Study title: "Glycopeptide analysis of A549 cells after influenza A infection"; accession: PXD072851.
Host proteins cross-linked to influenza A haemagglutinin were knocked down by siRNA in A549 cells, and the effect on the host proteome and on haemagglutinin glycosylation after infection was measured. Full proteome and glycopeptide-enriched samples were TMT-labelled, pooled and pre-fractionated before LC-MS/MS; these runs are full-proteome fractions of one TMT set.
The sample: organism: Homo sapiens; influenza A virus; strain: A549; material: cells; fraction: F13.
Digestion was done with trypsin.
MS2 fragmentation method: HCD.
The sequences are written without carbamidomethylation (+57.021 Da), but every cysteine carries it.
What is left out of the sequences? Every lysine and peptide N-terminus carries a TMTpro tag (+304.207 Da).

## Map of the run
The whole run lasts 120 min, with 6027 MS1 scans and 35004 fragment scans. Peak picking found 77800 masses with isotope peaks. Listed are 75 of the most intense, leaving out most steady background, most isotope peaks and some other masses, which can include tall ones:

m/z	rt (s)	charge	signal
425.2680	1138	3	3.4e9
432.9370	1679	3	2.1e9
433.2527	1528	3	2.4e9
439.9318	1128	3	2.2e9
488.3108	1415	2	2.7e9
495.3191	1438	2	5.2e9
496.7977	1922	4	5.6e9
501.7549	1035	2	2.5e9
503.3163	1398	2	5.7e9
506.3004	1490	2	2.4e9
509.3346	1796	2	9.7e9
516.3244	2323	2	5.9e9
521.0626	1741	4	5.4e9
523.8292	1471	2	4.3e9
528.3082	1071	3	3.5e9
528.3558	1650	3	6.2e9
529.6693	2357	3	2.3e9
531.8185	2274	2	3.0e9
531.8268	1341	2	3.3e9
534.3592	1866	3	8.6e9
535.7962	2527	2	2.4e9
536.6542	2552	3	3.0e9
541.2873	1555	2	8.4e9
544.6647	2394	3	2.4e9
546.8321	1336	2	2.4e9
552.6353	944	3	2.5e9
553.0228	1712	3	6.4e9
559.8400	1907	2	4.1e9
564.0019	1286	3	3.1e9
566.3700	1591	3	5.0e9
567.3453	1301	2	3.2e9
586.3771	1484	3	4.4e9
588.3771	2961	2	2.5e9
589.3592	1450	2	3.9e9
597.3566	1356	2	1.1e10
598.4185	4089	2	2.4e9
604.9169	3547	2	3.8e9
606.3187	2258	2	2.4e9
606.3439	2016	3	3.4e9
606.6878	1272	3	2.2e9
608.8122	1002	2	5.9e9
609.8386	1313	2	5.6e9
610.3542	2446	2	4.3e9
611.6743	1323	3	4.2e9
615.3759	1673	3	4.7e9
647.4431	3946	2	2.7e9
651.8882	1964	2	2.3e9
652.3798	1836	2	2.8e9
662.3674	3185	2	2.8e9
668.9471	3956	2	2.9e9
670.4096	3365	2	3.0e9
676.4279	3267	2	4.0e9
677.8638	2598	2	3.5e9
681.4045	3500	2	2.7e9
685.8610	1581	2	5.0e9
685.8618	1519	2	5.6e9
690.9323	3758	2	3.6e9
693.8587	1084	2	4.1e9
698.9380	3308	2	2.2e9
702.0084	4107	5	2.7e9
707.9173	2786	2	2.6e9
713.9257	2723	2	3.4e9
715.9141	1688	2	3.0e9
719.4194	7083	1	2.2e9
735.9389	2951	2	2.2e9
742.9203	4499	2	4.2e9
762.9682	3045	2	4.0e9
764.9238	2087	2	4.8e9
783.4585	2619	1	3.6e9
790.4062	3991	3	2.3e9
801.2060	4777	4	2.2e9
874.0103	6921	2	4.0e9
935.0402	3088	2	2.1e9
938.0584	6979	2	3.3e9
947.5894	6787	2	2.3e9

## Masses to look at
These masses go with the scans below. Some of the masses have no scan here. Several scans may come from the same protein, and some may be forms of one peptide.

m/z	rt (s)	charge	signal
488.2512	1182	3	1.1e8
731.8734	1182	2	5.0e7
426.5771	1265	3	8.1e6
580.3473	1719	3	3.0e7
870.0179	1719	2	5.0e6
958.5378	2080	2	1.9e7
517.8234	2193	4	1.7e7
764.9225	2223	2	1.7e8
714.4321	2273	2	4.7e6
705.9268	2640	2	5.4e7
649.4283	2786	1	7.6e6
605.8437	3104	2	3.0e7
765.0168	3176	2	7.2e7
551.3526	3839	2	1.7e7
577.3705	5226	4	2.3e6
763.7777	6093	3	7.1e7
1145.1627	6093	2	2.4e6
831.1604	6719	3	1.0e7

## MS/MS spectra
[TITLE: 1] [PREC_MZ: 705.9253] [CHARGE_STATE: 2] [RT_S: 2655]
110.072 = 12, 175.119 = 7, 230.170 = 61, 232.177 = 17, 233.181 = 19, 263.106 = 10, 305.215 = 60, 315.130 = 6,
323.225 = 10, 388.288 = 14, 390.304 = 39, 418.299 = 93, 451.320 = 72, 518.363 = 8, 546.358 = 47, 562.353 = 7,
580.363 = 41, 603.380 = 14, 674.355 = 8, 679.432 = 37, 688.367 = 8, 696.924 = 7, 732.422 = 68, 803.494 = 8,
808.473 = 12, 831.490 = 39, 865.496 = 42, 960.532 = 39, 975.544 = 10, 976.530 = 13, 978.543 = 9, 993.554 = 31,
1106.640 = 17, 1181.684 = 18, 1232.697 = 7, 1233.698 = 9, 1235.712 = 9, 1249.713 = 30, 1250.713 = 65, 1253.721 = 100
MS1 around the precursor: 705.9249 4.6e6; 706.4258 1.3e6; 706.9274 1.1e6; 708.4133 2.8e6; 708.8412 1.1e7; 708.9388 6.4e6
Best hit: LQGEVEK (confident)
Ions assigned:
- 451.32: y_1 +K
- 580.36: y_2 +E
- 679.43: y_3 +V
- 808.47: y_4 +E
- 865.50: y_5 +G
- 993.55: y_6 +Q
- 418.30: b_1 +L
- 546.36: b_2 +Q
- 603.38: b_3 +G
- 732.42: b_4 +E
- 831.49: b_5 +V
- 960.53: b_6 +E
- 562.35: y_2-H2O
- 975.54: y_6-H2O
- 976.53: y_6-NH3
- 390.30: a_1
- 518.36: a_2
- 803.49: a_5
- 696.92: precursor-H2O++
- 315.13: int. QGE
- 305.22: whole tag

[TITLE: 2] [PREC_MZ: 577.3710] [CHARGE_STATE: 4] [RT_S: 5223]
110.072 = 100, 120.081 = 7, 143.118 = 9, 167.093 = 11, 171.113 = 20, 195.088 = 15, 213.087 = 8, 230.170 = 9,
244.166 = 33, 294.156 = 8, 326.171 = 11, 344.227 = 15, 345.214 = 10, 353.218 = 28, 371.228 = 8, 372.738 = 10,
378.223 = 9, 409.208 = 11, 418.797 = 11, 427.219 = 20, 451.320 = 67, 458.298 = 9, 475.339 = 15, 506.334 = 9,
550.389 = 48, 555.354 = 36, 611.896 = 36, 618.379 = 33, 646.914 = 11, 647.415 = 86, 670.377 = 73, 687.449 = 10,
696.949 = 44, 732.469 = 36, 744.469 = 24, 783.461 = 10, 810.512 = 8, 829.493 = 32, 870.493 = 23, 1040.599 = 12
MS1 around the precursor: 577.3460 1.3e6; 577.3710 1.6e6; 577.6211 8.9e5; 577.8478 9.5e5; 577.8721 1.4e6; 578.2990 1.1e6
Best hit: KVLCLAVAVGHVK (confident)
Ions assigned:
- 451.32: y_1 +K
- 550.39: y_2 +V
- 687.45: y_3 +H
- 344.23: y_3++
- 744.47: y_4 +G
- 372.74: y_4++
- 418.80: b_2++ +KV
- 475.34: b_3++ +L
- 555.35: b_4++ +C
- 611.90: b_5++ +L
- 647.42: b_6++ +A
- 696.95: b_7++ +V
- 732.47: b_8++ +A
- 810.51: b_10++ +VG
- 143.12: int. AV-CO
- 167.09: int. GH-CO
- 171.11: int. AV
- 195.09: int. GH
- 294.16: int. VGH
- 110.07: Imm-H

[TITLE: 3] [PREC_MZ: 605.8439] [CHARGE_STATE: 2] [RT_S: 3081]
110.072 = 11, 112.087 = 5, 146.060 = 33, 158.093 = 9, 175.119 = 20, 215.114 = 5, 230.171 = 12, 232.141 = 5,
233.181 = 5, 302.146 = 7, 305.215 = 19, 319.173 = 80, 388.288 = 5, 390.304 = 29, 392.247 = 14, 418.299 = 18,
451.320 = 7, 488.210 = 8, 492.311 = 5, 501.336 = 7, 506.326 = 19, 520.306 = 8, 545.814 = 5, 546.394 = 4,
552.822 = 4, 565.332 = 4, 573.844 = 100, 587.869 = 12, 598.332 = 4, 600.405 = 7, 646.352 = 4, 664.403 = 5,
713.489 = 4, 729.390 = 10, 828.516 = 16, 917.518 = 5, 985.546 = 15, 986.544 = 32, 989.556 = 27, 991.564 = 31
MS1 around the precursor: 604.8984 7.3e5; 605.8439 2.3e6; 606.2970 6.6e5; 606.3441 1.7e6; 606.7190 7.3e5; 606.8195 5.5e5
Best hit: IM[Oxidation]VLDSGR (confident)
Ions assigned:
- 175.12: y_1 +R
- 232.14: y_2 +G
- 319.17: y_3 +S
- 646.35: y_6 +VLD
- 418.30: b_1 +I
- 565.33: b_2 +M[Oxidation]
- 664.40: b_3 +V
- 158.09: y_1-NH3
- 215.11: y_2-NH3
- 302.15: y_3-NH3
- 729.39: y_7-CH4SO
- 501.34: b_2-CH4SO
- 600.41: b_3-CH4SO
- 713.49: b_4-CH4SO
- 828.52: b_5-CH4SO
- 390.30: a_1
- 573.84: precursor-CH4SO++
- 112.09: Imm-R-NH3
- 305.22: whole tag

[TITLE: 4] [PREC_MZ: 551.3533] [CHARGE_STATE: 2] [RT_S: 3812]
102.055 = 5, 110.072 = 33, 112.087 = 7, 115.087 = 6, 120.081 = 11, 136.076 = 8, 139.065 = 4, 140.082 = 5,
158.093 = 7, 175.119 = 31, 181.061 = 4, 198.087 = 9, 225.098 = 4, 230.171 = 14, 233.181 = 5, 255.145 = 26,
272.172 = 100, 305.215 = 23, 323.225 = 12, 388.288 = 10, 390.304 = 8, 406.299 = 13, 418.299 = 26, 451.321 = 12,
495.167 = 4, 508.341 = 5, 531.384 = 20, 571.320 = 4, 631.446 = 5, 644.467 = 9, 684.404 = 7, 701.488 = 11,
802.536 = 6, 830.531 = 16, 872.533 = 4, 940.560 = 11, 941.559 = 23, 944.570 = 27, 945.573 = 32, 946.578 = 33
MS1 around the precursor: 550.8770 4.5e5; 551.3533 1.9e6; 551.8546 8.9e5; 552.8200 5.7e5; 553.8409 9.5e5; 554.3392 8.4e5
Best hit: LLIGEPR (confident)
Ions assigned:
- 175.12: y_1 +R
- 272.17: y_2 +P
- 571.32: y_5 +IGE
- 684.40: y_6 +L
- 418.30: b_1 +L
- 531.38: b_2 +L
- 644.47: b_3 +I
- 701.49: b_4 +G
- 830.53: b_5 +E
- 158.09: y_1-NH3
- 255.15: y_2-NH3
- 390.30: a_1
- 802.54: a_5
- 102.06: Imm-E
- 112.09: Imm-R-NH3
- 305.22: whole tag

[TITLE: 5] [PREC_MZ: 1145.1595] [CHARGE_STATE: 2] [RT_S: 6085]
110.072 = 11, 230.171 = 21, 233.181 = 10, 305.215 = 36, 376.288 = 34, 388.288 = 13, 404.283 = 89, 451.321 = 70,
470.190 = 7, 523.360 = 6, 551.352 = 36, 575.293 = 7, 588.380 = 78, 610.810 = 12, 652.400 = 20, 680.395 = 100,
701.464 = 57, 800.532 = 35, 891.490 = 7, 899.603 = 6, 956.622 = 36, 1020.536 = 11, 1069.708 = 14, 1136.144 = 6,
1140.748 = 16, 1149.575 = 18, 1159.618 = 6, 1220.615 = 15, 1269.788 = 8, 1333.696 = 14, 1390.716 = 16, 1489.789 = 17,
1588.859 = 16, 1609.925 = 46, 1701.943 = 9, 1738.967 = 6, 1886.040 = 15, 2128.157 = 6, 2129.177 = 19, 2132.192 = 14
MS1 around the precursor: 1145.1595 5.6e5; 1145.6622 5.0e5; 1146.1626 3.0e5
Best hit: VFEPNEEALGVVLHK (confident)
Ions assigned:
- 451.32: y_1 +K
- 588.38: y_2 +H
- 701.46: y_3 +L
- 800.53: y_4 +V
- 899.60: y_5 +V
- 956.62: y_6 +G
- 1069.71: y_7 +L
- 1140.75: y_8 +A
- 1269.79: y_9 +E
- 1609.93: y_12 +PNE
- 1738.97: y_13 +E
- 1886.04: y_14 +F
- 404.28: b_1 +V
- 551.35: b_2 +F
- 680.40: b_3 +E
- 891.49: b_5 +PN
- 1020.54: b_6 +E
- 1149.58: b_7 +E
- 1220.62: b_8 +A
- 1333.70: b_9 +L
- 1390.72: b_10 +G
- 1489.79: b_11 +V
- 1588.86: b_12 +V
- 1701.94: b_13 +L
- 376.29: a_1
- 523.36: a_2
- 652.40: a_3
- 470.19: int. EPNE
- 110.07: Imm-H
- 305.22: whole tag

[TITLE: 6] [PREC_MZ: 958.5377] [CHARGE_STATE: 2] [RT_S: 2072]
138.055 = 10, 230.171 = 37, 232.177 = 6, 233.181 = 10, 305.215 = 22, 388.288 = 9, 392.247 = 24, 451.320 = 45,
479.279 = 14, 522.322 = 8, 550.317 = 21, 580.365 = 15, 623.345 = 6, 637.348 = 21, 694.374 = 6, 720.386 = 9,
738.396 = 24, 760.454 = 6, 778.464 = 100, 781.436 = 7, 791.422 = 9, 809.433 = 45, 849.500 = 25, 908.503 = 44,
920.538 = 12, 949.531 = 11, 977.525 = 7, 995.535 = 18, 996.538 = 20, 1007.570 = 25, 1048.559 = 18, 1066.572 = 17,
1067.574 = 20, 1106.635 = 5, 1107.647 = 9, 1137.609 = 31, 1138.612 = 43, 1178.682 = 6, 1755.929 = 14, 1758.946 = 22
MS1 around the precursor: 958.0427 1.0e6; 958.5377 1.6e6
Best hit: SSASTAVSAAPTEK as its M+1 isotope (confident)
Ions assigned:
- 451.32: y_1 +K
- 580.37: y_2 +E
- 778.46: y_4 +PT
- 849.50: y_5 +A
- 920.54: y_6 +A
- 1007.57: y_7 +S
- 1106.64: y_8 +V
- 392.25: b_1 +S
- 479.28: b_2 +S
- 550.32: b_3 +A
- 637.35: b_4 +S
- 738.40: b_5 +T
- 809.43: b_6 +A
- 908.50: b_7 +V
- 995.54: b_8 +S
- 1066.57: b_9 +A
- 1137.61: b_10 +A
- 760.45: y_4-H2O
- 720.39: b_5-H2O
- 791.42: b_6-H2O
- 977.53: b_8-H2O
- 1048.56: b_9-H2O
- 522.32: a_3
- 781.44: a_6
- 949.53: precursor-NH3++
- 305.22: whole tag
- 996.54: b_8 M+1
- 1067.57: b_9 M+1
- 1107.65: y_8 M+1
- 1138.61: b_10 M+1

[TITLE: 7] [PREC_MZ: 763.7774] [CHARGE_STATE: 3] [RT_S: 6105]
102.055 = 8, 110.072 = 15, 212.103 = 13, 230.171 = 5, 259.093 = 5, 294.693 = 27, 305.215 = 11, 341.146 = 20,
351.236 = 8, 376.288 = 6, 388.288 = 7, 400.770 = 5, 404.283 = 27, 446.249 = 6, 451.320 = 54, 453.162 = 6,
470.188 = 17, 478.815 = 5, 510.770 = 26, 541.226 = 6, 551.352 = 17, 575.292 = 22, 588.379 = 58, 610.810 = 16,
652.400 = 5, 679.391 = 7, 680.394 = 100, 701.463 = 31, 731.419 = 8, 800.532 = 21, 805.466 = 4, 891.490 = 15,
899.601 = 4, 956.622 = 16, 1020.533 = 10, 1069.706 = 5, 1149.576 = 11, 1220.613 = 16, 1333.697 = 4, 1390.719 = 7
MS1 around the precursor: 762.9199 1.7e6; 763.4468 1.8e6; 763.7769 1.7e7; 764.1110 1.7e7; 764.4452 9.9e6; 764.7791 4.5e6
Same neutral mass as scan 5, in a different charge state and at about the same time. Shared peaks include that scan's b_10, y_1, y_2, y_3, y_4, y_5, y_6 and y_7.
Best hit: VFEPNEEALGVVLHK (confident)
Ions assigned:
- 451.32: y_1 +K
- 588.38: y_2 +H
- 294.69: y_2++
- 701.46: y_3 +L
- 351.24: y_3++
- 800.53: y_4 +V
- 400.77: y_4++
- 899.60: y_5 +V
- 956.62: y_6 +G
- 478.82: y_6++
- 1069.71: y_7 +L
- 805.47: y_12++
- 404.28: b_1 +V
- 551.35: b_2 +F
- 680.39: b_3 +E
- 891.49: b_5 +PN
- 1020.53: b_6 +E
- 1149.58: b_7 +E
- 1220.61: b_8 +A
- 1333.70: b_9 +L
- 1390.72: b_10 +G
- 376.29: a_1
- 652.40: a_3
- 212.10: int. PN
- 259.09: int. EE
- 341.15: int. EPN
- 470.19: int. EPNE
- 541.23: int. PNEEA
- 102.06: Imm-E
- 110.07: Imm-H
- 305.22: whole tag

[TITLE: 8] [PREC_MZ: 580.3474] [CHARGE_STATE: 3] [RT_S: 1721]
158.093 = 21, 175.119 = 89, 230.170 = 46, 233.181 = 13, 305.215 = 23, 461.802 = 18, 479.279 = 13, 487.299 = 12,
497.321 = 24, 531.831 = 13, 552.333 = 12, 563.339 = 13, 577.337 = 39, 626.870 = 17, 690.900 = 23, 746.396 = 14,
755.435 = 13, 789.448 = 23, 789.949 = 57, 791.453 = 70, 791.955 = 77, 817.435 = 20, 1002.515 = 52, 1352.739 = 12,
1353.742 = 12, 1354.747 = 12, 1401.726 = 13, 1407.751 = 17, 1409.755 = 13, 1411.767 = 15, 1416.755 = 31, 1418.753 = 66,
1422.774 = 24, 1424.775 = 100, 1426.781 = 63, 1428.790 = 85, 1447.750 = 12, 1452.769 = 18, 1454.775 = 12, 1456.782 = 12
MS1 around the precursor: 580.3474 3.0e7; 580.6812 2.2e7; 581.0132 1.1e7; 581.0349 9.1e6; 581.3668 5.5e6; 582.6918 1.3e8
Best hit: KGQACVQLAR (confident)
Ions assigned:
- 175.12: y_1 +R
- 487.30: y_4 +QLA
- 746.40: y_6 +CV
- 817.44: y_7 +A
- 1002.52: y_9 +GQ
- 461.80: b_3++ +KGQ
- 497.32: b_4++ +A
- 577.34: b_5++ +C
- 626.87: b_6++ +V
- 690.90: b_7++ +Q
- 158.09: y_1-NH3
- 305.22: whole tag

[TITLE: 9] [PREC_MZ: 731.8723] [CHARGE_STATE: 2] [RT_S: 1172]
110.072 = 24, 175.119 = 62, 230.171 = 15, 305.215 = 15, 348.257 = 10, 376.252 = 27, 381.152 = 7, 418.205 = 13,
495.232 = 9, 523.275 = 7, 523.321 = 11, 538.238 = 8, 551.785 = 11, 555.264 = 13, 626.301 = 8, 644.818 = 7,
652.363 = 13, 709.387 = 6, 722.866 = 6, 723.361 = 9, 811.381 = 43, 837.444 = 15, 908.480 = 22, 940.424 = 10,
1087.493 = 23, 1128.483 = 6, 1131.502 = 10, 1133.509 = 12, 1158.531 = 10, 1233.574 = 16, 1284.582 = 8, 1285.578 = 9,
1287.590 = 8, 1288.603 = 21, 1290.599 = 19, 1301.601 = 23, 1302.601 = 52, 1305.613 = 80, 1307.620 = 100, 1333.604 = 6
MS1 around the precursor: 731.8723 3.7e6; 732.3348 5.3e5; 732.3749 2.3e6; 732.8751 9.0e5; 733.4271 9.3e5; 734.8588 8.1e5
Best hit: AFEGQAHGADR (confident)
Ions assigned:
- 175.12: y_1 +R
- 418.21: y_4 +GAD
- 555.26: y_5 +H
- 626.30: y_6 +A
- 811.38: y_8 +GQ
- 940.42: y_9 +E
- 1087.49: y_10 +F
- 376.25: b_1 +A
- 523.32: b_2 +F
- 652.36: b_3 +E
- 709.39: b_4 +G
- 837.44: b_5 +Q
- 908.48: b_6 +A
- 523.28: b_7++ +H
- 551.79: b_8++ +G
- 644.82: b_10++ +AD
- 538.24: y_5-NH3
- 348.26: a_1
- 722.87: precursor-H2O++
- 723.36: precursor-NH3++
- 381.15: int. HGAD
- 110.07: Imm-H
- 305.22: whole tag

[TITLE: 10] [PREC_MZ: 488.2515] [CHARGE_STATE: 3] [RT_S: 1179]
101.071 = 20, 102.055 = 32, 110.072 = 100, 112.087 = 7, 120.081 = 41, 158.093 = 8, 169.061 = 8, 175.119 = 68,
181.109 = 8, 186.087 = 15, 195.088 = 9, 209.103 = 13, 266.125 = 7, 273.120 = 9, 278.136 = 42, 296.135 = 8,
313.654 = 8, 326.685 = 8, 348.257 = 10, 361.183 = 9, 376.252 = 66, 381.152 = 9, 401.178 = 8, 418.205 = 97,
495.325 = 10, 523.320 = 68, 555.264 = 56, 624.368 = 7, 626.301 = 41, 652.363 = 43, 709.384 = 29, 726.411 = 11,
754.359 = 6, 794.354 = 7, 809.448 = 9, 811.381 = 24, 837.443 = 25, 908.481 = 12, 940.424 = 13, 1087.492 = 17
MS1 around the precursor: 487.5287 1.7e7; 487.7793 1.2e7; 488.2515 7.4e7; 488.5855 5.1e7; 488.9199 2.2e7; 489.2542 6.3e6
Same neutral mass as scan 9, at another charge and at about the same time. The peaks in common include scan 9's b_6, y_1, y_4, y_5, y_6, y_8, y_9 and y_10.
Best hit: AFEGQAHGADR (confident)
Ions assigned:
- 175.12: y_1 +R
- 361.18: y_3 +AD
- 418.21: y_4 +G
- 555.26: y_5 +H
- 278.14: y_5++
- 626.30: y_6 +A
- 313.65: y_6++
- 754.36: y_7 +Q
- 811.38: y_8 +G
- 940.42: y_9 +E
- 1087.49: y_10 +F
- 376.25: b_1 +A
- 523.32: b_2 +F
- 652.36: b_3 +E
- 709.38: b_4 +G
- 837.44: b_5 +Q
- 908.48: b_6 +A
- 158.09: y_1-NH3
- 273.12: y_2-NH3
- 401.18: y_4-NH3
- 794.35: y_8-NH3
- 348.26: a_1
- 495.33: a_2
- 624.37: a_3
- 809.45: a_5
- 181.11: int. AH-CO
- 186.09: int. GQ
- 195.09: int. HG
- 209.10: int. AH
- 266.13: int. AHG
- 381.15: int. HGAD
- 101.07: Imm-Q
- 102.06: Imm-E
- 110.07: Imm-H
- 112.09: Imm-R-NH3
- 120.08: Imm-F

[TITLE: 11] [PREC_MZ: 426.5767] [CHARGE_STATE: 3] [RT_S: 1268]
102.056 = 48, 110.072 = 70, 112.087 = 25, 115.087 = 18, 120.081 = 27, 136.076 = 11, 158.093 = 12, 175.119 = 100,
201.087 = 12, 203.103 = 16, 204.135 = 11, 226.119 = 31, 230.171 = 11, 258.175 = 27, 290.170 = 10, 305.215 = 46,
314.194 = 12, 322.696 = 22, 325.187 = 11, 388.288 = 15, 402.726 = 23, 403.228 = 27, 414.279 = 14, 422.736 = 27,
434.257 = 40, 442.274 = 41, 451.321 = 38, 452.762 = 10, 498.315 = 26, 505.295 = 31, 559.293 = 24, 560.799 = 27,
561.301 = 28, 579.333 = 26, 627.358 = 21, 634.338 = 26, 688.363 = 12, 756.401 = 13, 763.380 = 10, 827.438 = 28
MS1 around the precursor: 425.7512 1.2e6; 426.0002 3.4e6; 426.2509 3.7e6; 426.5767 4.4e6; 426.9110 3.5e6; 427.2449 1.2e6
Best hit: EAEEALRR (confident)
Ions assigned:
- 175.12: y_1 +R
- 258.18: y_4++ +ALR
- 322.70: y_5++ +E
- 422.74: y_7++ +AE
- 434.26: b_1 +E
- 505.30: b_2 +A
- 634.34: b_3 +E
- 763.38: b_4 +E
- 158.09: y_1-NH3
- 314.19: y_2-NH3
- 498.32: y_4-NH3
- 627.36: y_5-NH3
- 756.40: y_6-NH3
- 827.44: y_7-NH3
- 102.06: Imm-E
- 112.09: Imm-R-NH3
- 305.22: whole tag

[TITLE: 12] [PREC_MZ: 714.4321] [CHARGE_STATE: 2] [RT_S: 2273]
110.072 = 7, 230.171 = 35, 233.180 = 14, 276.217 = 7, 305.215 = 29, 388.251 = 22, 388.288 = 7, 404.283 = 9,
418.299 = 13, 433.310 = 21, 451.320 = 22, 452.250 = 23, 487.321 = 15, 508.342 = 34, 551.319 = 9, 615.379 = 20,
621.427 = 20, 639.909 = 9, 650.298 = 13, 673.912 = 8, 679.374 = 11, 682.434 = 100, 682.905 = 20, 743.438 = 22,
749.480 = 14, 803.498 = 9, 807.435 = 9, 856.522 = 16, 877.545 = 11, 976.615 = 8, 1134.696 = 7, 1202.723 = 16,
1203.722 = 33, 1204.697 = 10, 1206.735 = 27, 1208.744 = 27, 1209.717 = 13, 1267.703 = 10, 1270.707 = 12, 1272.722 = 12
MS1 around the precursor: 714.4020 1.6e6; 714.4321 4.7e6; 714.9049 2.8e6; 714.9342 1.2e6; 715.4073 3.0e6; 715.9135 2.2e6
Best hit: M[Oxidation]VQQLGK (confident)
Ions assigned:
- 451.32: y_1 +K
- 508.34: y_2 +G
- 621.43: y_3 +L
- 749.48: y_4 +Q
- 877.55: y_5 +Q
- 976.62: y_6 +V
- 452.25: b_1 +M[Oxidation]
- 551.32: b_2 +V
- 679.37: b_3 +Q
- 807.44: b_4 +Q
- 433.31: y_1-H2O
- 487.32: b_2-CH4SO
- 615.38: b_3-CH4SO
- 743.44: b_4-CH4SO
- 856.52: b_5-CH4SO
- 682.43: precursor-CH4SO++
- 305.22: whole tag

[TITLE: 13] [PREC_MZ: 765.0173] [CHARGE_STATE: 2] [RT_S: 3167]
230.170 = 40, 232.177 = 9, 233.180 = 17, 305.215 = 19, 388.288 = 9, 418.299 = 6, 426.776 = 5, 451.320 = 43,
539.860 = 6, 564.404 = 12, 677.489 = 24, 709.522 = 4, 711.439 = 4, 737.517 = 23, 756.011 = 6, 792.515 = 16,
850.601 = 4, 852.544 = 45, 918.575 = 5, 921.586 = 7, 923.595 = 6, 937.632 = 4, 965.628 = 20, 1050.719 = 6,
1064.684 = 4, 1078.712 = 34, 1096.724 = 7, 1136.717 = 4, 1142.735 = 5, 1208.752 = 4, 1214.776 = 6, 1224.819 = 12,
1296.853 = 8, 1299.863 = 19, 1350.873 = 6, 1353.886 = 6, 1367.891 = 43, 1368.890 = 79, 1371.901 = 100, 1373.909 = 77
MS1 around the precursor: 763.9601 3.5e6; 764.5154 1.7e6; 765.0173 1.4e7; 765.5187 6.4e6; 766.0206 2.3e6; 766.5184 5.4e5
Best hit: no confident match

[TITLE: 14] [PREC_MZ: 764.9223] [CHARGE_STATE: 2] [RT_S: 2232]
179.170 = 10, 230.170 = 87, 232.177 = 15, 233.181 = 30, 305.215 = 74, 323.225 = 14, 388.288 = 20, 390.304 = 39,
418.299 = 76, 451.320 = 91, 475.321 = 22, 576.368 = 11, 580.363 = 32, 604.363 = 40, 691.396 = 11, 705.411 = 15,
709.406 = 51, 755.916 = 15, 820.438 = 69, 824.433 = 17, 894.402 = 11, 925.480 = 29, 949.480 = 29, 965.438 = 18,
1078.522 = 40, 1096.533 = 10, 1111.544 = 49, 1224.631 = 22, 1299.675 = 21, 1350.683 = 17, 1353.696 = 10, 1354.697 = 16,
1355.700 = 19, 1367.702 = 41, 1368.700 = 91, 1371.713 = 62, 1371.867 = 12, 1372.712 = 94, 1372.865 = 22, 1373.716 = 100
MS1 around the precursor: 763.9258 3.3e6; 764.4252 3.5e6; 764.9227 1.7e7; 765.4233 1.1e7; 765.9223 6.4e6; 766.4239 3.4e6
Best hit: LGETDEEK (confident)
Ions assigned:
- 451.32: y_1 +K
- 580.36: y_2 +E
- 709.41: y_3 +E
- 824.43: y_4 +D
- 925.48: y_5 +T
- 1111.54: y_7 +GE
- 418.30: b_1 +L
- 475.32: b_2 +G
- 604.36: b_3 +E
- 705.41: b_4 +T
- 820.44: b_5 +D
- 949.48: b_6 +E
- 1078.52: b_7 +E
- 691.40: y_3-H2O
- 390.30: a_1
- 576.37: a_3
- 755.92: precursor-H2O++
- 305.22: whole tag

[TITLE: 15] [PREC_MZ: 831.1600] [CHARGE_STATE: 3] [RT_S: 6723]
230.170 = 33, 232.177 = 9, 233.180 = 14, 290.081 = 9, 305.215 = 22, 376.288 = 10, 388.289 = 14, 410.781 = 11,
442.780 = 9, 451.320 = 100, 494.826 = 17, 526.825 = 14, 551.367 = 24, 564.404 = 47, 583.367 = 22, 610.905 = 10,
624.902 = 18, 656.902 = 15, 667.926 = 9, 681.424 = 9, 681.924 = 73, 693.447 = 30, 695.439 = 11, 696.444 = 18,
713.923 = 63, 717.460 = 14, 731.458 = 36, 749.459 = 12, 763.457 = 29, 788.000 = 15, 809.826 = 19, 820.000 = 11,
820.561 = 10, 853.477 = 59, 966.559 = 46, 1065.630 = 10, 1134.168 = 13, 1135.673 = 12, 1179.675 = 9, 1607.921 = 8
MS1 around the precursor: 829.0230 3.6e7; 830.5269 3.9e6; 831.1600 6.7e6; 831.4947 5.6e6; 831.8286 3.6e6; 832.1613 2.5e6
Best hit: M[Oxidation]KPALFNVLCEIK (confident)
Ions assigned:
- 451.32: y_1 +K
- 564.40: y_2 +I
- 693.45: y_3 +E
- 853.48: y_4 +C
- 966.56: y_5 +L
- 1065.63: y_6 +V
- 1179.68: y_7 +N
- 1607.92: y_11
- 442.78: b_2++ +M[Oxidation]K
- 526.83: b_4++ +PA
- 583.37: b_5++ +L
- 656.90: b_6++ +F
- 713.92: b_7++ +N
- 763.46: b_8++ +V
- 820.00: b_9++ +L
- 809.83: precursor-CH4SO+++
- 290.08: int. CE
- 305.22: whole tag

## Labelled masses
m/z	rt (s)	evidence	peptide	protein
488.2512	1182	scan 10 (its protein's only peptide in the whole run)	AFEGQAHGADR	SLC2A14 (or a close relative) (rests on one peptide)
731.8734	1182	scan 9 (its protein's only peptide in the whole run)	AFEGQAHGADR	SLC2A14 (or a close relative) (rests on one peptide)
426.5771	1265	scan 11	EAEEALRR	TAF5 (or a close relative)
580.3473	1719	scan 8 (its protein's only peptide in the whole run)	KGQACVQLAR	SPOUT1 (rests on one peptide)
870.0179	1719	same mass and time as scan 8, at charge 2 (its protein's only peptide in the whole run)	KGQACVQLAR	SPOUT1 (rests on one peptide)
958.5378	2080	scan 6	SSASTAVSAAPTEK as its M+1 isotope	NR3C1
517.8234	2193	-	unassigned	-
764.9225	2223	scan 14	LGETDEEK	MRPS23
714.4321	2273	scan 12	M[Oxidation]VQQLGK	ABCC4
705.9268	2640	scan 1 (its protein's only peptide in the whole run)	LQGEVEK	PFDN6 (rests on one peptide)
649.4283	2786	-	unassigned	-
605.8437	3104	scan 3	IM[Oxidation]VLDSGR	ABCC4
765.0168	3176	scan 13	unassigned	-
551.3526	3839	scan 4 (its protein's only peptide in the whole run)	LLIGEPR	CSTF2T (rests on one peptide)
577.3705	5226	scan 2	KVLCLAVAVGHVK	RPL10A
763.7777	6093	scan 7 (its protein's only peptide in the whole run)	VFEPNEEALGVVLHK	TIMM44 (rests on one peptide)
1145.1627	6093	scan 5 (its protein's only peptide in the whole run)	VFEPNEEALGVVLHK	TIMM44 (rests on one peptide)
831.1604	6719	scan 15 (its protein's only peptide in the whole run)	M[Oxidation]KPALFNVLCEIK	PBX1 (rests on one peptide)

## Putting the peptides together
- Scans 3 and 12: 2 peptides of ATP-binding cassette sub-family C member 4 (ABCC4, O15439). These scans cover residues 1244-1251 and 1272-1278 of its 1325 residues.